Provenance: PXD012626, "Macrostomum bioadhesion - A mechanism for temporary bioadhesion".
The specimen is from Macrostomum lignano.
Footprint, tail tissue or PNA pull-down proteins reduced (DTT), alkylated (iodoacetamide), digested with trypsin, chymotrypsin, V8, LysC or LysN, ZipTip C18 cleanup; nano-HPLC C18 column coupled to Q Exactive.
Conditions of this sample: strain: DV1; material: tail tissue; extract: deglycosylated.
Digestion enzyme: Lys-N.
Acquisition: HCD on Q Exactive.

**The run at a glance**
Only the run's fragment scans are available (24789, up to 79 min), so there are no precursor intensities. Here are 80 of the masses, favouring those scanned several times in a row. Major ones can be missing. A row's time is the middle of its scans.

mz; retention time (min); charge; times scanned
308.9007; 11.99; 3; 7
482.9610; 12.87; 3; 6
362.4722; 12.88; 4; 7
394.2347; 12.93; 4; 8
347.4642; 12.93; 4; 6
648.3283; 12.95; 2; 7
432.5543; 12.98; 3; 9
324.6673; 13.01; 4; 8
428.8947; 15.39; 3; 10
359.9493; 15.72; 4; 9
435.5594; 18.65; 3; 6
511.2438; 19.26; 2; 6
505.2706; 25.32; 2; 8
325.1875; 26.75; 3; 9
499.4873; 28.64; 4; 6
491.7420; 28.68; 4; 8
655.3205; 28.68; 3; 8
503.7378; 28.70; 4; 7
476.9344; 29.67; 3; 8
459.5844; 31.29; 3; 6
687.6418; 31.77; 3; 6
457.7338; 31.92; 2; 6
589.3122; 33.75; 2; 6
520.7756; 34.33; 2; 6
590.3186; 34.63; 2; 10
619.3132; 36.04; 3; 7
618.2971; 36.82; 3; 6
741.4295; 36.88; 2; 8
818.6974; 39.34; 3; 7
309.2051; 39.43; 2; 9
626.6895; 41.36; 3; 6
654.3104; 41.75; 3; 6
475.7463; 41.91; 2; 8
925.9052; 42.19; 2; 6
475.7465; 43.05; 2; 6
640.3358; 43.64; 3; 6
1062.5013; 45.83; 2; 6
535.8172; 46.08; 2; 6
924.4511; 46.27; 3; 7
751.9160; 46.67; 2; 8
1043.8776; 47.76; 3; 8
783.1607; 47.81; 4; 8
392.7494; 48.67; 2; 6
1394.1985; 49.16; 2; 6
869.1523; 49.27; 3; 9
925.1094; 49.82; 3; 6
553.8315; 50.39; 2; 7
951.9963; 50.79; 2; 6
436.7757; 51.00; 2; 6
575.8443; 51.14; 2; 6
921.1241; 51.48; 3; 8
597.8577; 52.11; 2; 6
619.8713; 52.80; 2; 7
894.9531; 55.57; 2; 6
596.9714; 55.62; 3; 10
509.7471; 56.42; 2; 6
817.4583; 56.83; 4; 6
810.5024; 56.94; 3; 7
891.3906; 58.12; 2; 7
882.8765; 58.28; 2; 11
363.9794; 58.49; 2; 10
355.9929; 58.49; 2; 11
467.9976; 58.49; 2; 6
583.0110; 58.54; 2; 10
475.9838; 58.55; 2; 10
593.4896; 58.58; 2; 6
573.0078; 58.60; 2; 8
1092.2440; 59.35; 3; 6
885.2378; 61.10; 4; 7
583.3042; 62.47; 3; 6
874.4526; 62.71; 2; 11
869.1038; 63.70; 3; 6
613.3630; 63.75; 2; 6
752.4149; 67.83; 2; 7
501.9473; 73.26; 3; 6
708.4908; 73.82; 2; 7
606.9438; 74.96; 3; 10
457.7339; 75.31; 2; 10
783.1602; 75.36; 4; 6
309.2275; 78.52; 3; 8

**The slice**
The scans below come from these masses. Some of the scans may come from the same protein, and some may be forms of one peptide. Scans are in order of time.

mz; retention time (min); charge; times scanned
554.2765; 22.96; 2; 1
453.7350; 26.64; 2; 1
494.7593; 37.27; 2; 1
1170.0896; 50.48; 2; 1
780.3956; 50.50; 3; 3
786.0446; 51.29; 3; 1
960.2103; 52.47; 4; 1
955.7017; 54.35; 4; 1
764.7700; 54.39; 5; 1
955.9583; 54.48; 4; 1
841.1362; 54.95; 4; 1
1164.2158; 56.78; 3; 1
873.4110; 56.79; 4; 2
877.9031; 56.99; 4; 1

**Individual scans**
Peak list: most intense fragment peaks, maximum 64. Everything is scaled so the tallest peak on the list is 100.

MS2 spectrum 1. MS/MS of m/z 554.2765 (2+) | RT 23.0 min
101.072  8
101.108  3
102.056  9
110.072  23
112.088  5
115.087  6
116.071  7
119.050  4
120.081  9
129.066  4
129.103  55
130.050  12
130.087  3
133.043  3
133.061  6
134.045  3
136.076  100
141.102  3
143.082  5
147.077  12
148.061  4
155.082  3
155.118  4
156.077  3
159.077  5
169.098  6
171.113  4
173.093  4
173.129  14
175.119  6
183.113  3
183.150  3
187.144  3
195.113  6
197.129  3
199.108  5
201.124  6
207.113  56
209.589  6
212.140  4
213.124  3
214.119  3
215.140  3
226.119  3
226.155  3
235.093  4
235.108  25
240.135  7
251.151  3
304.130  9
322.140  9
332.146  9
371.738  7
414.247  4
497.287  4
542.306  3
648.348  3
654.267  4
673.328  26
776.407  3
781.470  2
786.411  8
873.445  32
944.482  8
Best candidate: YASLGRQPTD - confident, 99%
Protein: Uncharacterized protein (BOX15_Mlig010589g1, A0A267DI56)
Interpreted peaks:
101.072  8 = Q immonium
101.108  3 = ?
102.056  9 = ?
110.072  23 = ?
112.088  5 = R-NH3 immonium
115.087  6 = ?
116.071  7 = ?
119.050  4 = ?
120.081  9 = ?
129.066  4 = ?
129.103  55 = ?
130.050  12 = ?
130.087  3 = ?
133.043  3 = ?
133.061  6 = ?
134.045  3 = y1
136.076  100 = Y immonium
141.102  3 = ?
143.082  5 = ?
147.077  12 = ?
148.061  4 = ?
155.082  3 = ?
155.118  4 = ?
156.077  3 = ?
159.077  5 = internal AS
169.098  6 = ?
171.113  4 = internal LG
173.093  4 = ?
173.129  14 = internal SL-CO
175.119  6 = ?
183.113  3 = internal SL-H2O
183.150  3 = ?
187.144  3 = ?
195.113  6 = ?
197.129  3 = ?
199.108  5 = internal PT
201.124  6 = internal SL
207.113  56 = a2
209.589  6 = ?
212.140  4 = ?
213.124  3 = ?
214.119  3 = ?
215.140  3 = ?
226.119  3 = internal QP
226.155  3 = ?
235.093  4 = y2
235.108  25 = b2
240.135  7 = ?
251.151  3 = ?
304.130  9 = b3-H2O
322.140  9 = b3
332.146  9 = y3
371.738  7 = ?
414.247  4 = internal SLGR
497.287  4 = ?
542.306  3 = ?
648.348  3 = b6
654.267  4 = ?
673.328  26 = y6
776.407  3 = b7
781.470  2 = ?
786.411  8 = y7
873.445  32 = ?
944.482  8 = y9

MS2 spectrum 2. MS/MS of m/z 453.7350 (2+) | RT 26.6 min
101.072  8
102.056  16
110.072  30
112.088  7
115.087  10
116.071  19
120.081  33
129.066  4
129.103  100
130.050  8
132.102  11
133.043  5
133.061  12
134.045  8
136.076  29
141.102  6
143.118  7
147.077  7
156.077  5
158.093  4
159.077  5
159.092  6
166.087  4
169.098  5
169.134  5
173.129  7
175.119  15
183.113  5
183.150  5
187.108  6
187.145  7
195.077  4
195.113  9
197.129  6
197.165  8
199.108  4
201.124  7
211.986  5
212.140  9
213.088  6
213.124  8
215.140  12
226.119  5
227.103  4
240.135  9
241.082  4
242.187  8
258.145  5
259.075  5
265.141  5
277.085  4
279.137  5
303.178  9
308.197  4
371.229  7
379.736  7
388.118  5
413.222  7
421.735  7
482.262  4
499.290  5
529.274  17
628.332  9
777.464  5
Best candidate: KELQEM[+15.9949]L - probable, 90%
Protein: Uncharacterized protein (BOX15_Mlig010589g1, A0A267DI56)
Interpreted peaks:
101.072  8 = Q immonium
102.056  16 = E immonium
110.072  30 = ?
112.088  7 = ?
115.087  10 = ?
116.071  19 = ?
120.081  33 = ?
129.066  4 = ?
129.103  100 = ?
130.050  8 = ?
132.102  11 = y1
133.043  5 = ?
133.061  12 = ?
134.045  8 = ?
136.076  29 = ?
141.102  6 = ?
143.118  7 = ?
147.077  7 = ?
156.077  5 = ?
158.093  4 = ?
159.077  5 = ?
159.092  6 = ?
166.087  4 = ?
169.098  5 = ?
169.134  5 = ?
173.129  7 = ?
175.119  15 = ?
183.113  5 = ?
183.150  5 = ?
187.108  6 = ?
187.145  7 = ?
195.077  4 = ?
195.113  9 = ?
197.129  6 = ?
197.165  8 = ?
199.108  4 = ?
201.124  7 = ?
211.986  5 = ?
212.140  9 = ?
213.088  6 = ?
213.124  8 = ?
215.140  12 = y2-CH4SO
226.119  5 = ?
227.103  4 = ?
240.135  9 = b2-H2O
241.082  4 = ?
242.187  8 = ?
258.145  5 = b2
259.075  5 = ?
265.141  5 = ?
277.085  4 = ?
279.137  5 = y2
303.178  9 = ?
308.197  4 = ?
371.229  7 = b3
379.736  7 = ?
388.118  5 = ?
413.222  7 = ?
421.735  7 = prec-CH4SO++
482.262  4 = b4-NH3
499.290  5 = b4
529.274  17 = ?
628.332  9 = b5
777.464  5 = ?

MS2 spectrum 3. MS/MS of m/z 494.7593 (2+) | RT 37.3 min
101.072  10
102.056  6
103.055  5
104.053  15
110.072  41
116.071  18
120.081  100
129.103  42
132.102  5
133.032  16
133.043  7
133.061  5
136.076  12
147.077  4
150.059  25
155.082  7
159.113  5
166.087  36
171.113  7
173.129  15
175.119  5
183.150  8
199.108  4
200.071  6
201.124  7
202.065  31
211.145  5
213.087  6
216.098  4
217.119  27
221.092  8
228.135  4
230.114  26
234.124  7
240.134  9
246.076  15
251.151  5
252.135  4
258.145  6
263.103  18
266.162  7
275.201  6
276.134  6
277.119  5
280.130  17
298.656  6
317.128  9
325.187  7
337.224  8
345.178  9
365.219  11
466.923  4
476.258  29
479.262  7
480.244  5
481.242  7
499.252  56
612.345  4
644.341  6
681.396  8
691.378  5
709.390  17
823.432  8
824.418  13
Best candidate: KESPGPLNF - confident, 99%
Protein: Uncharacterized protein (BOX15_Mlig010589g1, A0A267DI56)
Interpreted peaks:
101.072  10 = ?
102.056  6 = E immonium
103.055  5 = ?
104.053  15 = ?
110.072  41 = ?
116.071  18 = ?
120.081  100 = F immonium
129.103  42 = ?
132.102  5 = ?
133.032  16 = ?
133.043  7 = ?
133.061  5 = ?
136.076  12 = ?
147.077  4 = ?
150.059  25 = ?
155.082  7 = ?
159.113  5 = ?
166.087  36 = y1
171.113  7 = ?
173.129  15 = ?
175.119  5 = ?
183.150  8 = ?
199.108  4 = ?
200.071  6 = ?
201.124  7 = ?
202.065  31 = ?
211.145  5 = ?
213.087  6 = ?
216.098  4 = ?
217.119  27 = ?
221.092  8 = ?
228.135  4 = ?
230.114  26 = ?
234.124  7 = ?
240.134  9 = b2-H2O
246.076  15 = ?
251.151  5 = ?
252.135  4 = internal PGP
258.145  6 = b2
263.103  18 = y2-NH3
266.162  7 = ?
275.201  6 = ?
276.134  6 = ?
277.119  5 = ?
280.130  17 = y2
298.656  6 = b6++
317.128  9 = ?
325.187  7 = internal PLN
337.224  8 = ?
345.178  9 = b3
365.219  11 = internal PGPL
466.923  4 = ?
476.258  29 = ?
479.262  7 = internal PGPLN
480.244  5 = ?
481.242  7 = b5-H2O
499.252  56 = b5
612.345  4 = ?
644.341  6 = y6
681.396  8 = a7
691.378  5 = b7-H2O
709.390  17 = b7
823.432  8 = b8
824.418  13 = ?

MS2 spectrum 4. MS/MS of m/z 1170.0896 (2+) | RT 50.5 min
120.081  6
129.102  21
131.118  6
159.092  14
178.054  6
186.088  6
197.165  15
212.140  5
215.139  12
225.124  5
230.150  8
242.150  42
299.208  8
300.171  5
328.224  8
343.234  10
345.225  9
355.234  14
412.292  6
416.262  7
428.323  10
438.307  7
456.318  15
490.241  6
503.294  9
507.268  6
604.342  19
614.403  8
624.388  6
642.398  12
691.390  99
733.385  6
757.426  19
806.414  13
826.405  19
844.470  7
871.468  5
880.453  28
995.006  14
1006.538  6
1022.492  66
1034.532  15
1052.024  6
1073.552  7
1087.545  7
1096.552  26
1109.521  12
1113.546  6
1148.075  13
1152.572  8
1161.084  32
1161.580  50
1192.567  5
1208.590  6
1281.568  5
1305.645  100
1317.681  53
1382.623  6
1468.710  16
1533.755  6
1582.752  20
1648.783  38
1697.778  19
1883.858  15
Best candidate: LQIFGERLTGSDSEDALRNAF - confident, 99%
Protein: a variant or close relative of Uncharacterized protein (BOX15_Mlig010589g1, A0A267DI56)
Interpreted peaks:
120.081  6 = F immonium
129.102  21 = ?
131.118  6 = ?
159.092  14 = ?
178.054  6 = ?
186.088  6 = internal NA
197.165  15 = ?
212.140  5 = ?
215.139  12 = internal LT
225.124  5 = b2-NH3
230.150  8 = ?
242.150  42 = b2
299.208  8 = ?
300.171  5 = ?
328.224  8 = ?
343.234  10 = ?
345.225  9 = ?
355.234  14 = b3
412.292  6 = ?
416.262  7 = ?
428.323  10 = ?
438.307  7 = ?
456.318  15 = ?
490.241  6 = y4-NH3
503.294  9 = ?
507.268  6 = y4
604.342  19 = ?
614.403  8 = ?
624.388  6 = ?
642.398  12 = ?
691.390  99 = y6
733.385  6 = ?
757.426  19 = ?
806.414  13 = y7
826.405  19 = y15++
844.470  7 = b7
871.468  5 = ?
880.453  28 = ?
995.006  14 = b18++
1006.538  6 = ?
1022.492  66 = y9
1034.532  15 = ?
1052.024  6 = b19++
1073.552  7 = ?
1087.545  7 = b20++
1096.552  26 = ?
1109.521  12 = ?
1113.546  6 = y20++
1148.075  13 = ?
1152.572  8 = ?
1161.084  32 = prec-H2O++
1161.580  50 = prec-NH3++
1192.567  5 = ?
1208.590  6 = ?
1281.568  5 = y12
1305.645  100 = ?
1317.681  53 = b12
1382.623  6 = y13
1468.710  16 = ?
1533.755  6 = b14
1582.752  20 = ?
1648.783  38 = b15
1697.778  19 = ?
1883.858  15 = ?

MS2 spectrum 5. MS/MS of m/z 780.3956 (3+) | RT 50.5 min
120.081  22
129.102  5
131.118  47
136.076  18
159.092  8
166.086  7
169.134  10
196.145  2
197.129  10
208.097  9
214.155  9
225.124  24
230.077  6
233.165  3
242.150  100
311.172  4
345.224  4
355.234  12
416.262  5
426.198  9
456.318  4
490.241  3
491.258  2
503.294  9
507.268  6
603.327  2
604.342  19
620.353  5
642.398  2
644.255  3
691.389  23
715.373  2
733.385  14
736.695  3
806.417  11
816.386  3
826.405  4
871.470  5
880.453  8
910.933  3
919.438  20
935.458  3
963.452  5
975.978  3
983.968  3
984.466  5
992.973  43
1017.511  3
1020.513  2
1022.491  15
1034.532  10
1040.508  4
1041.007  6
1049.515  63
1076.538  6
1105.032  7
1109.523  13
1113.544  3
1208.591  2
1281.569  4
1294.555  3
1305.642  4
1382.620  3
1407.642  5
The same neutral mass as scan 4, at another charge and at about the same time. Shared peaks include scan 4's y4, y6, y7, y9, y12, y13, y15++ and y20++.
Best candidate: LQIFGERLTGSDSEDALRNAF - confident, 98%
Protein: a variant or close relative of Uncharacterized protein (BOX15_Mlig010589g1, A0A267DI56)
Interpreted peaks:
120.081  22 = F immonium
129.102  5 = ?
131.118  47 = ?
136.076  18 = ?
159.092  8 = ?
166.086  7 = y1
169.134  10 = ?
196.145  2 = ?
197.129  10 = ?
208.097  9 = ?
214.155  9 = a2
225.124  24 = b2-NH3
230.077  6 = ?
233.165  3 = ?
242.150  100 = b2
311.172  4 = ?
345.224  4 = ?
355.234  12 = b3
416.262  5 = ?
426.198  9 = ?
456.318  4 = ?
490.241  3 = y4-NH3
491.258  2 = ?
503.294  9 = ?
507.268  6 = y4
603.327  2 = y5-NH3
604.342  19 = ?
620.353  5 = y5
642.398  2 = ?
644.255  3 = ?
691.389  23 = y6
715.373  2 = ?
733.385  14 = ?
736.695  3 = ?
806.417  11 = y7
816.386  3 = b15-NH3++
826.405  4 = y15++
871.470  5 = ?
880.453  8 = ?
910.933  3 = y17-NH3++
919.438  20 = y17++
935.458  3 = y8
963.452  5 = ?
975.978  3 = ?
983.968  3 = y18-H2O++
984.466  5 = y18-NH3++
992.973  43 = y18++
1017.511  3 = ?
1020.513  2 = ?
1022.491  15 = y9
1034.532  10 = ?
1040.508  4 = y19-H2O++
1041.007  6 = y19-NH3++
1049.515  63 = y19++
1076.538  6 = ?
1105.032  7 = y20-NH3++
1109.523  13 = ?
1113.544  3 = y20++
1208.591  2 = ?
1281.569  4 = y12
1294.555  3 = ?
1305.642  4 = ?
1382.620  3 = y13
1407.642  5 = ?

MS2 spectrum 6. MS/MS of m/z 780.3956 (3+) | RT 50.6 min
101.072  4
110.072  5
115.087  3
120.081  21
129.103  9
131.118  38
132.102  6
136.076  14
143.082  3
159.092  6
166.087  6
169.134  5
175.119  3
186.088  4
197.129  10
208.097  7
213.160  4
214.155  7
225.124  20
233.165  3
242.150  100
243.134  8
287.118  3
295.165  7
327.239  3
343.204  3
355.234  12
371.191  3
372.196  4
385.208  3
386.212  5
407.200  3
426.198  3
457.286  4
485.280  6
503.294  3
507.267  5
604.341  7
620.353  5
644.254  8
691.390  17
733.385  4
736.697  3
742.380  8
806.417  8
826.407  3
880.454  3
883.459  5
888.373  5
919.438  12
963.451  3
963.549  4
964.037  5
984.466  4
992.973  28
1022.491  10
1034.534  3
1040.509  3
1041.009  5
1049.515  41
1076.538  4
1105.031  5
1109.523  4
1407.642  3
The same precursor as scan 5 and at about the same time. Shared peaks include scan 5's y5, y6, y7, y9, y15++, y17++, y18++ and y19++.
Best candidate: LQIFGERLTGSDSEDALRNAF - confident, 99%
Protein: a variant or close relative of Uncharacterized protein (BOX15_Mlig010589g1, A0A267DI56)
Interpreted peaks:
101.072  4 = Q immonium
110.072  5 = ?
115.087  3 = ?
120.081  21 = F immonium
129.103  9 = ?
131.118  38 = ?
132.102  6 = ?
136.076  14 = ?
143.082  3 = ?
159.092  6 = ?
166.087  6 = y1
169.134  5 = ?
175.119  3 = ?
186.088  4 = internal NA
197.129  10 = ?
208.097  7 = ?
213.160  4 = ?
214.155  7 = a2
225.124  20 = b2-NH3
233.165  3 = ?
242.150  100 = b2
243.134  8 = ?
287.118  3 = ?
295.165  7 = ?
327.239  3 = a3
343.204  3 = ?
355.234  12 = b3
371.191  3 = ?
372.196  4 = ?
385.208  3 = ?
386.212  5 = ?
407.200  3 = ?
426.198  3 = ?
457.286  4 = ?
485.280  6 = b4-NH3
503.294  3 = ?
507.267  5 = y4
604.341  7 = ?
620.353  5 = y5
644.254  8 = ?
691.390  17 = y6
733.385  4 = ?
736.697  3 = ?
742.380  8 = ?
806.417  8 = y7
826.407  3 = y15++
880.454  3 = ?
883.459  5 = ?
888.373  5 = ?
919.438  12 = y17++
963.451  3 = ?
963.549  4 = ?
964.037  5 = ?
984.466  4 = y18-NH3++
992.973  28 = y18++
1022.491  10 = y9
1034.534  3 = ?
1040.509  3 = y19-H2O++
1041.009  5 = y19-NH3++
1049.515  41 = y19++
1076.538  4 = ?
1105.031  5 = y20-NH3++
1109.523  4 = ?
1407.642  3 = ?

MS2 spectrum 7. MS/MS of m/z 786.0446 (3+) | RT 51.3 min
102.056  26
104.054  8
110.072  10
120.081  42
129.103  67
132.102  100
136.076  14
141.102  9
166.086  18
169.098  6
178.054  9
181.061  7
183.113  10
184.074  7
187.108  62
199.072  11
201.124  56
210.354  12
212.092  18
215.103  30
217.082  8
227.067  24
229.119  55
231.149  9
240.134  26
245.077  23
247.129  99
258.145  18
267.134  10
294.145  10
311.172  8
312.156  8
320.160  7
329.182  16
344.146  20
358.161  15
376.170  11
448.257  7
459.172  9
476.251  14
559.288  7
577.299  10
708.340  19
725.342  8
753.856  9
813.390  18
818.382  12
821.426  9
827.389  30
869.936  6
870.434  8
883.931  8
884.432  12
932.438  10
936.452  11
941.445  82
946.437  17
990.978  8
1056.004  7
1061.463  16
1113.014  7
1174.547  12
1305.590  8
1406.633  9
Best candidate: KEAFTMIDQNRDGFIDVEDL - confident, 99%
Protein: Uncharacterized protein (BOX15_Mlig010589g1, A0A267DI56)
Interpreted peaks:
102.056  26 = E immonium
104.054  8 = M immonium
110.072  10 = ?
120.081  42 = F immonium
129.103  67 = ?
132.102  100 = y1
136.076  14 = ?
141.102  9 = ?
166.086  18 = ?
169.098  6 = ?
178.054  9 = ?
181.061  7 = ?
183.113  10 = ?
184.074  7 = ?
187.108  62 = internal DV-CO
199.072  11 = ?
201.124  56 = ?
210.354  12 = ?
212.092  18 = ?
215.103  30 = internal DV
217.082  8 = internal ED-CO
227.067  24 = internal ED-H2O
229.119  55 = y2-H2O
231.149  9 = ?
240.134  26 = b2-H2O
245.077  23 = internal ED
247.129  99 = y2
258.145  18 = b2
267.134  10 = ?
294.145  10 = ?
311.172  8 = b3-H2O
312.156  8 = b3-NH3
320.160  7 = internal AFT
329.182  16 = b3
344.146  20 = internal DVE
358.161  15 = y3-H2O
376.170  11 = y3
448.257  7 = a4
459.172  9 = internal DVED
476.251  14 = b4
559.288  7 = b5-H2O
577.299  10 = b5
708.340  19 = b6
725.342  8 = b12++
753.856  9 = b13++
813.390  18 = ?
818.382  12 = b14-H2O++
821.426  9 = b7
827.389  30 = b14++
869.936  6 = ?
870.434  8 = ?
883.931  8 = b15++
884.432  12 = b15++ iso1
932.438  10 = b16-H2O++
936.452  11 = b8
941.445  82 = b16++
946.437  17 = ?
990.978  8 = b17++
1056.004  7 = ?
1061.463  16 = ?
1113.014  7 = b19++
1174.547  12 = ?
1305.590  8 = ?
1406.633  9 = ?

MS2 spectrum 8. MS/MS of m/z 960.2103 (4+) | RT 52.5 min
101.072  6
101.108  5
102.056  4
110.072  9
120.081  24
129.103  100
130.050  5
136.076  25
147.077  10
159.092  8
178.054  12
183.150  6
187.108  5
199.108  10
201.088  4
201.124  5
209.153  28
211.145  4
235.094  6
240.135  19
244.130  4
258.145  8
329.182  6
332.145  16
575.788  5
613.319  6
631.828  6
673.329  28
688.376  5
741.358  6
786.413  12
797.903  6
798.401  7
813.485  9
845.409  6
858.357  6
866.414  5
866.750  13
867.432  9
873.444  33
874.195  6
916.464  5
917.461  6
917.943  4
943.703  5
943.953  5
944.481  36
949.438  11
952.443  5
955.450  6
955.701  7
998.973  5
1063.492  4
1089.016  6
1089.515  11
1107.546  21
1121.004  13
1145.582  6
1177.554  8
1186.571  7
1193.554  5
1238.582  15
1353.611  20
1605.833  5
Best candidate: KEAFTM[+15.9949]IDQNRDGFIDVEDLKDMYASLGRQPTD isolated at M+3 - confident, 99%
Protein: Uncharacterized protein (BOX15_Mlig010589g1, A0A267DI56)
Interpreted peaks:
101.072  6 = Q immonium
101.108  5 = a1
102.056  4 = E immonium
110.072  9 = ?
120.081  24 = F immonium
129.103  100 = ?
130.050  5 = ?
136.076  25 = Y immonium
147.077  10 = ?
159.092  8 = ?
178.054  12 = ?
183.150  6 = ?
187.108  5 = ?
199.108  10 = internal PT
201.088  4 = internal EA
201.124  5 = internal SL
209.153  28 = ?
211.145  4 = ?
235.094  6 = y2
240.135  19 = b2-H2O
244.130  4 = internal KD
258.145  8 = b2
329.182  6 = b3
332.145  16 = y3
575.788  5 = ?
613.319  6 = ?
631.828  6 = ?
673.329  28 = y6
688.376  5 = ?
741.358  6 = y13++
786.413  12 = y7
797.903  6 = y14++
798.401  7 = y14++ iso1
813.485  9 = ?
845.409  6 = ?
858.357  6 = ?
866.414  5 = b22+++
866.750  13 = b22+++ iso1
867.432  9 = ?
873.444  33 = y8
874.195  6 = ?
916.464  5 = ?
917.461  6 = ?
917.943  4 = ?
943.703  5 = ?
943.953  5 = ?
944.481  36 = y9
949.438  11 = b16++
952.443  5 = b8
955.450  6 = ?
955.701  7 = ?
998.973  5 = b17++
1063.492  4 = b18++
1089.016  6 = ?
1089.515  11 = ?
1107.546  21 = y10
1121.004  13 = b19++
1145.582  6 = ?
1177.554  8 = b20++
1186.571  7 = ?
1193.554  5 = ?
1238.582  15 = y11
1353.611  20 = y12
1605.833  5 = ?

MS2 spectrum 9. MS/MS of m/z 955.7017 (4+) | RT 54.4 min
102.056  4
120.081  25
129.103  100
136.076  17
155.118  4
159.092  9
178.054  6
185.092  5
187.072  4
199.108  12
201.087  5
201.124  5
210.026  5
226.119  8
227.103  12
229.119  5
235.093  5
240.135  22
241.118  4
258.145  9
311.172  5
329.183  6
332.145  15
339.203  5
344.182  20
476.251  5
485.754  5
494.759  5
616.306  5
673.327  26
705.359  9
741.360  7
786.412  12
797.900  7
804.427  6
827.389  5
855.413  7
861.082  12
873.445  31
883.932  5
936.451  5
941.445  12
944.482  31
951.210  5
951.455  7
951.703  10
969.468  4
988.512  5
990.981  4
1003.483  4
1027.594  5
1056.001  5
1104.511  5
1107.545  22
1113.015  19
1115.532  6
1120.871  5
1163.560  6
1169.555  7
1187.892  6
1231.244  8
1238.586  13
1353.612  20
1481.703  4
Best candidate: KEAFTMIDQNRDGFIDVEDLKDMYASLGRQPTD isolated at M+1 - probable, 90%
Protein: Uncharacterized protein (BOX15_Mlig010589g1, A0A267DI56)
Interpreted peaks:
102.056  4 = E immonium
120.081  25 = F immonium
129.103  100 = ?
136.076  17 = Y immonium
155.118  4 = ?
159.092  9 = ?
178.054  6 = ?
185.092  5 = ?
187.072  4 = ?
199.108  12 = internal PT
201.087  5 = internal EA
201.124  5 = internal SL
210.026  5 = ?
226.119  8 = internal QP
227.103  12 = ?
229.119  5 = internal ID
235.093  5 = y2
240.135  22 = b2-H2O
241.118  4 = b2-NH3
258.145  9 = b2
311.172  5 = b3-H2O
329.183  6 = b3
332.145  15 = y3
339.203  5 = ?
344.182  20 = ?
476.251  5 = b4
485.754  5 = ?
494.759  5 = ?
616.306  5 = y5
673.327  26 = y6
705.359  9 = ?
741.360  7 = y13++
786.412  12 = y7
797.900  7 = y14++
804.427  6 = ?
827.389  5 = b14++
855.413  7 = y15++
861.082  12 = b22+++
873.445  31 = y8
883.932  5 = b15++
936.451  5 = b8
941.445  12 = b16++
944.482  31 = y9
951.210  5 = prec-NH3++++
951.455  7 = prec-NH3++++ iso1
951.703  10 = prec-NH3++++ iso2
969.468  4 = y17++
988.512  5 = ?
990.981  4 = b17++
1003.483  4 = ?
1027.594  5 = ?
1056.001  5 = ?
1104.511  5 = b19-NH3++
1107.545  22 = y10
1113.015  19 = b19++
1115.532  6 = ?
1120.871  5 = ?
1163.560  6 = ?
1169.555  7 = b20++
1187.892  6 = y31+++
1231.244  8 = ?
1238.586  13 = y11
1353.612  20 = y12
1481.703  4 = y13

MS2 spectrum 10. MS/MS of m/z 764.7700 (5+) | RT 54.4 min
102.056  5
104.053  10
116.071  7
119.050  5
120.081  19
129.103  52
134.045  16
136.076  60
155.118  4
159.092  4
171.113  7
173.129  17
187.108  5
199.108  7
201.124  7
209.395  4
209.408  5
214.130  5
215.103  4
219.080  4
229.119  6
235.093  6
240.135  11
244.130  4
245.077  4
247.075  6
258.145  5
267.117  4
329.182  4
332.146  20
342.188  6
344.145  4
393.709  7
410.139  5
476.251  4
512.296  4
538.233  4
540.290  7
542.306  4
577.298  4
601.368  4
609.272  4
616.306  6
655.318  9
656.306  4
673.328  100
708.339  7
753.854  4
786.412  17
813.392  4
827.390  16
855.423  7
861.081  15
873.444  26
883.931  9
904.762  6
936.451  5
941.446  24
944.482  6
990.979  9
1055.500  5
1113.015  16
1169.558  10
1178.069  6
Best candidate: KEAFTMIDQNRDGFIDVEDLKDMYASLGRQPTD isolated at M+1 - confident, 99%
Protein: Uncharacterized protein (BOX15_Mlig010589g1, A0A267DI56)
Interpreted peaks:
102.056  5 = E immonium
104.053  10 = M immonium
116.071  7 = ?
119.050  5 = ?
120.081  19 = F immonium
129.103  52 = ?
134.045  16 = y1
136.076  60 = Y immonium
155.118  4 = ?
159.092  4 = ?
171.113  7 = internal LG
173.129  17 = internal SL-CO
187.108  5 = internal DV-CO
199.108  7 = internal PT
201.124  7 = internal SL
209.395  4 = ?
209.408  5 = ?
214.130  5 = internal GR
215.103  4 = internal DV
219.080  4 = internal DM-CO
229.119  6 = internal ID
235.093  6 = y2
240.135  11 = b2-H2O
244.130  4 = internal KD
245.077  4 = internal ED
247.075  6 = internal DM
258.145  5 = b2
267.117  4 = ?
329.182  4 = b3
332.146  20 = y3
342.188  6 = internal GRQ
344.145  4 = internal DVE
393.709  7 = y7++
410.139  5 = internal DMY
476.251  4 = b4
512.296  4 = ?
538.233  4 = internal KDMY
540.290  7 = ?
542.306  4 = ?
577.298  4 = b5
601.368  4 = ?
609.272  4 = ?
616.306  6 = y5
655.318  9 = y6-H2O
656.306  4 = y6-NH3
673.328  100 = y6
708.339  7 = b6
753.854  4 = b13++
786.412  17 = y7
813.392  4 = ?
827.390  16 = b14++
855.423  7 = ?
861.081  15 = b22+++
873.444  26 = y8
883.931  9 = b15++
904.762  6 = b23+++
936.451  5 = b8
941.446  24 = b16++
944.482  6 = y9
990.979  9 = b17++
1055.500  5 = b18++
1113.015  16 = b19++
1169.558  10 = b20++
1178.069  6 = ?

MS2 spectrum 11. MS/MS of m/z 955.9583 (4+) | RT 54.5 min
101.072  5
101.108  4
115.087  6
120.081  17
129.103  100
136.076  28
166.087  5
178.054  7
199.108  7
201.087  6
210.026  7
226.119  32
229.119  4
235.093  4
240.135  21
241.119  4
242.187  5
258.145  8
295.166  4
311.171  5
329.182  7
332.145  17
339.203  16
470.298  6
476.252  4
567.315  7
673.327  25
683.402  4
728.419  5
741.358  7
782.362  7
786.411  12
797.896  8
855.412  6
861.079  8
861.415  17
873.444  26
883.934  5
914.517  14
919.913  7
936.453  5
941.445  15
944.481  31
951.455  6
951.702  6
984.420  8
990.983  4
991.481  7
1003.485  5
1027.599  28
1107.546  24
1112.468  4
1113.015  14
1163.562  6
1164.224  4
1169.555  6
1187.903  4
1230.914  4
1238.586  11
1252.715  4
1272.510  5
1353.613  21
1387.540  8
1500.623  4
Best candidate: KEAFTMIDQNRDGFIDVEDLKDMYASLGRQPTD isolated at M+2 - confident, 99%
Protein: Uncharacterized protein (BOX15_Mlig010589g1, A0A267DI56)
Interpreted peaks:
101.072  5 = Q immonium
101.108  4 = a1
115.087  6 = ?
120.081  17 = F immonium
129.103  100 = ?
136.076  28 = Y immonium
166.087  5 = ?
178.054  7 = ?
199.108  7 = internal PT
201.087  6 = internal EA
210.026  7 = ?
226.119  32 = internal QP
229.119  4 = internal ID
235.093  4 = y2
240.135  21 = b2-H2O
241.119  4 = b2-NH3
242.187  5 = internal LK
258.145  8 = b2
295.166  4 = ?
311.171  5 = b3-H2O
329.182  7 = b3
332.145  17 = y3
339.203  16 = ?
470.298  6 = ?
476.252  4 = b4
567.315  7 = ?
673.327  25 = y6
683.402  4 = ?
728.419  5 = ?
741.358  7 = y13++
782.362  7 = ?
786.411  12 = y7
797.896  8 = y14++
855.412  6 = y15++
861.079  8 = b22+++
861.415  17 = b22+++ iso1
873.444  26 = y8
883.934  5 = b15++
914.517  14 = ?
919.913  7 = ?
936.453  5 = b8
941.445  15 = b16++
944.481  31 = y9
951.455  6 = ?
951.702  6 = ?
984.420  8 = ?
990.983  4 = b17++
991.481  7 = b17++ iso1
1003.485  5 = ?
1027.599  28 = ?
1107.546  24 = y10
1112.468  4 = ?
1113.015  14 = b19++
1163.562  6 = ?
1164.224  4 = y30+++
1169.555  6 = b20++
1187.903  4 = y31+++
1230.914  4 = y32+++
1238.586  11 = y11
1252.715  4 = ?
1272.510  5 = ?
1353.613  21 = y12
1387.540  8 = ?
1500.623  4 = ?

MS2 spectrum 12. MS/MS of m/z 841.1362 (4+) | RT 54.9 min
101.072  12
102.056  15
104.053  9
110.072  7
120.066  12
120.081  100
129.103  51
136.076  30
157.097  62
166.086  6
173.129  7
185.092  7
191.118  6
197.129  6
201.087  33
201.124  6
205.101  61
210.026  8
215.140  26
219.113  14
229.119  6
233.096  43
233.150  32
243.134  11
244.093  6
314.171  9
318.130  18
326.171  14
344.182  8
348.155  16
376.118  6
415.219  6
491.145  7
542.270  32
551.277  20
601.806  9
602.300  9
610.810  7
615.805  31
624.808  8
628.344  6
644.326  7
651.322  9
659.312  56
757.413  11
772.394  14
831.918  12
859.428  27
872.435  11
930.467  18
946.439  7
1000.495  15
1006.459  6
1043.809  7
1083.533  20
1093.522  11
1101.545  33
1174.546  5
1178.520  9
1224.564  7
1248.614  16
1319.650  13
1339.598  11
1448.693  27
Best candidate: TMIDQNRDGFIDMEDLKDMYASLGRQPSD - probable, 90%
Protein: a variant or close relative of Uncharacterized protein (BOX15_Mlig010589g1, A0A267DI56)
Interpreted peaks:
101.072  12 = Q immonium
102.056  15 = E immonium
104.053  9 = M immonium
110.072  7 = ?
120.066  12 = ?
120.081  100 = F immonium
129.103  51 = ?
136.076  30 = Y immonium
157.097  62 = ?
166.086  6 = ?
173.129  7 = ?
185.092  7 = ?
191.118  6 = ?
197.129  6 = ?
201.087  33 = ?
201.124  6 = ?
205.101  61 = a2
210.026  8 = ?
215.140  26 = ?
219.113  14 = ?
229.119  6 = ?
233.096  43 = b2
233.150  32 = ?
243.134  11 = ?
244.093  6 = ?
314.171  9 = ?
318.130  18 = y3
326.171  14 = ?
344.182  8 = ?
348.155  16 = ?
376.118  6 = internal DME
415.219  6 = ?
491.145  7 = internal DMED
542.270  32 = ?
551.277  20 = ?
601.806  9 = ?
602.300  9 = ?
610.810  7 = ?
615.805  31 = ?
624.808  8 = ?
628.344  6 = ?
644.326  7 = ?
651.322  9 = ?
659.312  56 = y6
757.413  11 = ?
772.394  14 = y7
831.918  12 = ?
859.428  27 = y8
872.435  11 = ?
930.467  18 = y9
946.439  7 = ?
1000.495  15 = ?
1006.459  6 = ?
1043.809  7 = y27+++
1083.533  20 = ?
1093.522  11 = y10
1101.545  33 = ?
1174.546  5 = ?
1178.520  9 = b10
1224.564  7 = y11
1248.614  16 = ?
1319.650  13 = ?
1339.598  11 = y12
1448.693  27 = ?

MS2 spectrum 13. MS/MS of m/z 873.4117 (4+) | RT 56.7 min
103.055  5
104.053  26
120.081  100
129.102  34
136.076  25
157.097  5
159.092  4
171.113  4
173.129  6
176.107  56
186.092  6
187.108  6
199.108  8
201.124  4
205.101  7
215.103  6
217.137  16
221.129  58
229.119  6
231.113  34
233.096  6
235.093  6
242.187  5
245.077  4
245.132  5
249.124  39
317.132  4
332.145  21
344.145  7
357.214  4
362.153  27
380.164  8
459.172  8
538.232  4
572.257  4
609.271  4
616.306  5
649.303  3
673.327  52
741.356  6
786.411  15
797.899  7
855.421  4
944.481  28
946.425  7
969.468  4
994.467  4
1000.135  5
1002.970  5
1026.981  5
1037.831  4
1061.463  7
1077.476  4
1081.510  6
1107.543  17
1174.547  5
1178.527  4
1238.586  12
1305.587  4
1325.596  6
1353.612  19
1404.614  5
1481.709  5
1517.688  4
Against scan 1, the neutral mass is about 2383.08 Da heavier. The peaks in common include scan 1's y2, y3, y6, y7 and y9.
Best candidate: FTMIDQNRDGFIDVEDLKDMYASLGRQPTD - confident, 99%
Protein: Uncharacterized protein (BOX15_Mlig010589g1, A0A267DI56)
Interpreted peaks:
103.055  5 = ?
104.053  26 = M immonium
120.081  100 = F immonium
129.102  34 = ?
136.076  25 = Y immonium
157.097  5 = ?
159.092  4 = ?
171.113  4 = internal LG
173.129  6 = internal SL-CO
176.107  56 = ?
186.092  6 = ?
187.108  6 = internal DV-CO
199.108  8 = internal PT
201.124  4 = internal SL
205.101  7 = internal TM-CO
215.103  6 = internal DV
217.137  16 = internal MI-CO
221.129  58 = a2
229.119  6 = internal ID
231.113  34 = b2-H2O
233.096  6 = internal TM
235.093  6 = y2
242.187  5 = internal LK
245.077  4 = internal ED
245.132  5 = internal MI
249.124  39 = b2
317.132  4 = ?
332.145  21 = y3
344.145  7 = internal DVE
357.214  4 = internal DLK
362.153  27 = b3-H2O
380.164  8 = b3
459.172  8 = internal DVED
538.232  4 = internal KDMY
572.257  4 = ?
609.271  4 = ?
616.306  5 = y5
649.303  3 = ?
673.327  52 = y6
741.356  6 = y13++
786.411  15 = y7
797.899  7 = y14++
855.421  4 = y15++
944.481  28 = y9
946.425  7 = ?
969.468  4 = y17++
994.467  4 = ?
1000.135  5 = y26+++
1002.970  5 = ?
1026.981  5 = y18++
1037.831  4 = y27+++
1061.463  7 = ?
1077.476  4 = ?
1081.510  6 = y28+++
1107.543  17 = y10
1174.547  5 = ?
1178.527  4 = b10
1238.586  12 = y11
1305.587  4 = ?
1325.596  6 = b11
1353.612  19 = y12
1404.614  5 = ?
1481.709  5 = y13
1517.688  4 = ?

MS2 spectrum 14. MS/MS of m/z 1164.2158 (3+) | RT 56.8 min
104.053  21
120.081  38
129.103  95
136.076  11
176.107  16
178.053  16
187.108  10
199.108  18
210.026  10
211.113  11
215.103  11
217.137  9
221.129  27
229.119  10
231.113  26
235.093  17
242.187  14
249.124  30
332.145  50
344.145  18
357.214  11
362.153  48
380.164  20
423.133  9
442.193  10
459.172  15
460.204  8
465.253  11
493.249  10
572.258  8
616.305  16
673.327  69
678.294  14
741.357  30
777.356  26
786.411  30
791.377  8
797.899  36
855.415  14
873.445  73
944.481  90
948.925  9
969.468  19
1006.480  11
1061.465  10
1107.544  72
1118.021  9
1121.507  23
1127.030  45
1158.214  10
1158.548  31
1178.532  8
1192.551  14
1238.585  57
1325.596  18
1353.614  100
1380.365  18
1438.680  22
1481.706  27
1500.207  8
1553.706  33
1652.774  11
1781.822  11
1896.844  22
Same neutral mass as scan 13, in a different charge state and at about the same time. The peaks in common include that scan's y10, y11, y12, y13, y13++, y14++, y15++ and y17++.
Best candidate: FTMIDQNRDGFIDVEDLKDMYASLGRQPTD - confident, 99%
Protein: Uncharacterized protein (BOX15_Mlig010589g1, A0A267DI56)
Interpreted peaks:
104.053  21 = M immonium
120.081  38 = F immonium
129.103  95 = ?
136.076  11 = Y immonium
176.107  16 = ?
178.053  16 = ?
187.108  10 = internal DV-CO
199.108  18 = internal PT
210.026  10 = ?
211.113  11 = ?
215.103  11 = internal DV
217.137  9 = ?
221.129  27 = a2
229.119  10 = internal ID
231.113  26 = b2-H2O
235.093  17 = y2
242.187  14 = internal LK
249.124  30 = b2
332.145  50 = y3
344.145  18 = internal DVE
357.214  11 = internal DLK
362.153  48 = b3-H2O
380.164  20 = b3
423.133  9 = ?
442.193  10 = y4-H2O
459.172  15 = internal DVED
460.204  8 = y4
465.253  11 = a4
493.249  10 = b4
572.258  8 = ?
616.305  16 = y5
673.327  69 = y6
678.294  14 = ?
741.357  30 = y13++
777.356  26 = b13++
786.411  30 = y7
791.377  8 = ?
797.899  36 = y14++
855.415  14 = y15++
873.445  73 = y8
944.481  90 = y9
948.925  9 = b16++
969.468  19 = y17++
1006.480  11 = b8
1061.465  10 = ?
1107.544  72 = y10
1118.021  9 = b19-H2O++
1121.507  23 = b9
1127.030  45 = b19++
1158.214  10 = prec-H2O+++
1158.548  31 = prec-NH3+++
1178.532  8 = b10
1192.551  14 = b20++
1238.585  57 = y11
1325.596  18 = b11
1353.614  100 = y12
1380.365  18 = ?
1438.680  22 = b12
1481.706  27 = y13
1500.207  8 = ?
1553.706  33 = b13
1652.774  11 = b14
1781.822  11 = b15
1896.844  22 = b16

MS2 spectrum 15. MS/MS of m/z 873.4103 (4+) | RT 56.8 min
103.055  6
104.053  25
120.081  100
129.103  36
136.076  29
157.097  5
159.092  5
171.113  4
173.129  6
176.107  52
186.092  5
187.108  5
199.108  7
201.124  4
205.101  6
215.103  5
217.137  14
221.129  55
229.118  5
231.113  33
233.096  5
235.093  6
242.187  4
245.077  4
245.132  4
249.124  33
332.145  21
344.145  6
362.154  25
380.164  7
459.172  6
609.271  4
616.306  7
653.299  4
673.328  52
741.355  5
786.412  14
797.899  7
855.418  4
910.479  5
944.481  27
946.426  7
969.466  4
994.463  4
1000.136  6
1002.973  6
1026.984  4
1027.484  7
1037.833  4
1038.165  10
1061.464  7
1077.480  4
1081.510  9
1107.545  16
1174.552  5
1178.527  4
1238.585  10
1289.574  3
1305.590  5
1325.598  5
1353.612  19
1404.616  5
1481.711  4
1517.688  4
Same precursor as scan 13 and at about the same time. The peaks in common include that scan's y13++, y14++, y15++, y17++, y18++, y26+++, y27+++ and y28+++.
Best candidate: FTMIDQNRDGFIDVEDLKDMYASLGRQPTD - confident, 99%
Protein: Uncharacterized protein (BOX15_Mlig010589g1, A0A267DI56)
Interpreted peaks:
103.055  6 = ?
104.053  25 = M immonium
120.081  100 = F immonium
129.103  36 = ?
136.076  29 = Y immonium
157.097  5 = ?
159.092  5 = ?
171.113  4 = internal LG
173.129  6 = internal SL-CO
176.107  52 = ?
186.092  5 = ?
187.108  5 = internal DV-CO
199.108  7 = internal PT
201.124  4 = internal SL
205.101  6 = internal TM-CO
215.103  5 = internal DV
217.137  14 = internal MI-CO
221.129  55 = a2
229.118  5 = internal ID
231.113  33 = b2-H2O
233.096  5 = internal TM
235.093  6 = y2
242.187  4 = internal LK
245.077  4 = internal ED
245.132  4 = internal MI
249.124  33 = b2
332.145  21 = y3
344.145  6 = internal DVE
362.154  25 = b3-H2O
380.164  7 = b3
459.172  6 = internal DVED
609.271  4 = ?
616.306  7 = y5
653.299  4 = ?
673.328  52 = y6
741.355  5 = y13++
786.412  14 = y7
797.899  7 = y14++
855.418  4 = y15++
910.479  5 = ?
944.481  27 = y9
946.426  7 = ?
969.466  4 = y17++
994.463  4 = ?
1000.136  6 = y26+++
1002.973  6 = ?
1026.984  4 = y18++
1027.484  7 = y18++ iso1
1037.833  4 = y27+++
1038.165  10 = y27+++ iso1
1061.464  7 = ?
1077.480  4 = ?
1081.510  9 = y28+++
1107.545  16 = y10
1174.552  5 = ?
1178.527  4 = b10
1238.585  10 = y11
1289.574  3 = ?
1305.590  5 = ?
1325.598  5 = b11
1353.612  19 = y12
1404.616  5 = ?
1481.711  4 = y13
1517.688  4 = ?

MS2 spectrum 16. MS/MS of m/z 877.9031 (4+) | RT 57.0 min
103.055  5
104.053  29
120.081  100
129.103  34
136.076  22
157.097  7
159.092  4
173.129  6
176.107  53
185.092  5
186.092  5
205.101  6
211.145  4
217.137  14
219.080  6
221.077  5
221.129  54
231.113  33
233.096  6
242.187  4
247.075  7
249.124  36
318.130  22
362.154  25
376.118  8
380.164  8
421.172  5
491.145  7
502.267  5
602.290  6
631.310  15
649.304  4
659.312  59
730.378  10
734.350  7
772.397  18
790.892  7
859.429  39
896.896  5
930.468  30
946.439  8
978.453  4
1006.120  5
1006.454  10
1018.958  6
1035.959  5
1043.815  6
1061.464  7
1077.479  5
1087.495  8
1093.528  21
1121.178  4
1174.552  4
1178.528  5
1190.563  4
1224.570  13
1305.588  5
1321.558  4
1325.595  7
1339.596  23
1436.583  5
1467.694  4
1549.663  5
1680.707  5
Compared with scan 12, this peptide measures about 147.07 Da heavier. The peaks in common include scan 12's y6, y7, y8, y9, y10, y11, y12 and y27+++. Shifted by that mass: that scan's b2 to 380.16 (b3 here), b10 to 1325.60 (b11 here).
Best candidate: FTMIDQNRDGFIDMEDLKDMYASLGRQPSD - confident, 99%
Protein: a variant or close relative of Uncharacterized protein (BOX15_Mlig010589g1, A0A267DI56)
Interpreted peaks:
103.055  5 = ?
104.053  29 = M immonium
120.081  100 = F immonium
129.103  34 = ?
136.076  22 = Y immonium
157.097  7 = internal PS-CO
159.092  4 = ?
173.129  6 = ?
176.107  53 = ?
185.092  5 = internal PS
186.092  5 = ?
205.101  6 = internal TM-CO
211.145  4 = ?
217.137  14 = ?
219.080  6 = internal DM-CO
221.077  5 = y2
221.129  54 = a2
231.113  33 = b2-H2O
233.096  6 = internal TM
242.187  4 = internal LK
247.075  7 = internal DM
249.124  36 = b2
318.130  22 = y3
362.154  25 = b3-H2O
376.118  8 = internal DME
380.164  8 = b3
421.172  5 = ?
491.145  7 = internal DMED
502.267  5 = ?
602.290  6 = y5
631.310  15 = ?
649.304  4 = ?
659.312  59 = y6
730.378  10 = ?
734.350  7 = y13++
772.397  18 = y7
790.892  7 = y14++
859.429  39 = y8
896.896  5 = ?
930.468  30 = y9
946.439  8 = ?
978.453  4 = y17++
1006.120  5 = y26+++
1006.454  10 = y26+++ iso1
1018.958  6 = ?
1035.959  5 = y18++
1043.815  6 = y27+++
1061.464  7 = ?
1077.479  5 = ?
1087.495  8 = y28+++
1093.528  21 = y10
1121.178  4 = y29+++
1174.552  4 = ?
1178.528  5 = b10
1190.563  4 = ?
1224.570  13 = y11
1305.588  5 = ?
1321.558  4 = ?
1325.595  7 = b11
1339.596  23 = y12
1436.583  5 = ?
1467.694  4 = y13
1549.663  5 = ?
1680.707  5 = ?

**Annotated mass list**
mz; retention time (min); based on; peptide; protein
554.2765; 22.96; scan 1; YASLGRQPTD; Uncharacterized protein (A0A267DI56)
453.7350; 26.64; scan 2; KELQEM[+15.9949]L; Uncharacterized protein (A0A267DI56)
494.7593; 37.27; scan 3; KESPGPLNF; Uncharacterized protein (A0A267DI56)
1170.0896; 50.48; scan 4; LQIFGERLTGSDSEDALRNAF; a variant or close relative of Uncharacterized protein (A0A267DI56)
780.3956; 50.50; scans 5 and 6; LQIFGERLTGSDSEDALRNAF; a variant or close relative of Uncharacterized protein (A0A267DI56)
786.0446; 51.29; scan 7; KEAFTMIDQNRDGFIDVEDL; Uncharacterized protein (A0A267DI56)
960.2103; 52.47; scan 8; KEAFTM[+15.9949]IDQNRDGFIDVEDLKDMYASLGRQPTD isolated at M+3; Uncharacterized protein (A0A267DI56)
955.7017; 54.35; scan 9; KEAFTMIDQNRDGFIDVEDLKDMYASLGRQPTD isolated at M+1; Uncharacterized protein (A0A267DI56)
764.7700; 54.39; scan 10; KEAFTMIDQNRDGFIDVEDLKDMYASLGRQPTD isolated at M+1; Uncharacterized protein (A0A267DI56)
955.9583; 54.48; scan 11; KEAFTMIDQNRDGFIDVEDLKDMYASLGRQPTD isolated at M+2; Uncharacterized protein (A0A267DI56)
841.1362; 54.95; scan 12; TMIDQNRDGFIDMEDLKDMYASLGRQPSD; a variant or close relative of Uncharacterized protein (A0A267DI56)
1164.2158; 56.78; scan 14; FTMIDQNRDGFIDVEDLKDMYASLGRQPTD; Uncharacterized protein (A0A267DI56)
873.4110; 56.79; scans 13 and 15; FTMIDQNRDGFIDVEDLKDMYASLGRQPTD; Uncharacterized protein (A0A267DI56)
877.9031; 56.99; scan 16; FTMIDQNRDGFIDMEDLKDMYASLGRQPSD; a variant or close relative of Uncharacterized protein (A0A267DI56)

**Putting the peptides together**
- Scans 1, 2, 3, 4, 5, 6, 7, 8, 9, 10, 11, 12, 13, 14, 15 and 16: 9 peptides of Uncharacterized protein (BOX15_Mlig010589g1, A0A267DI56) or of its close relatives.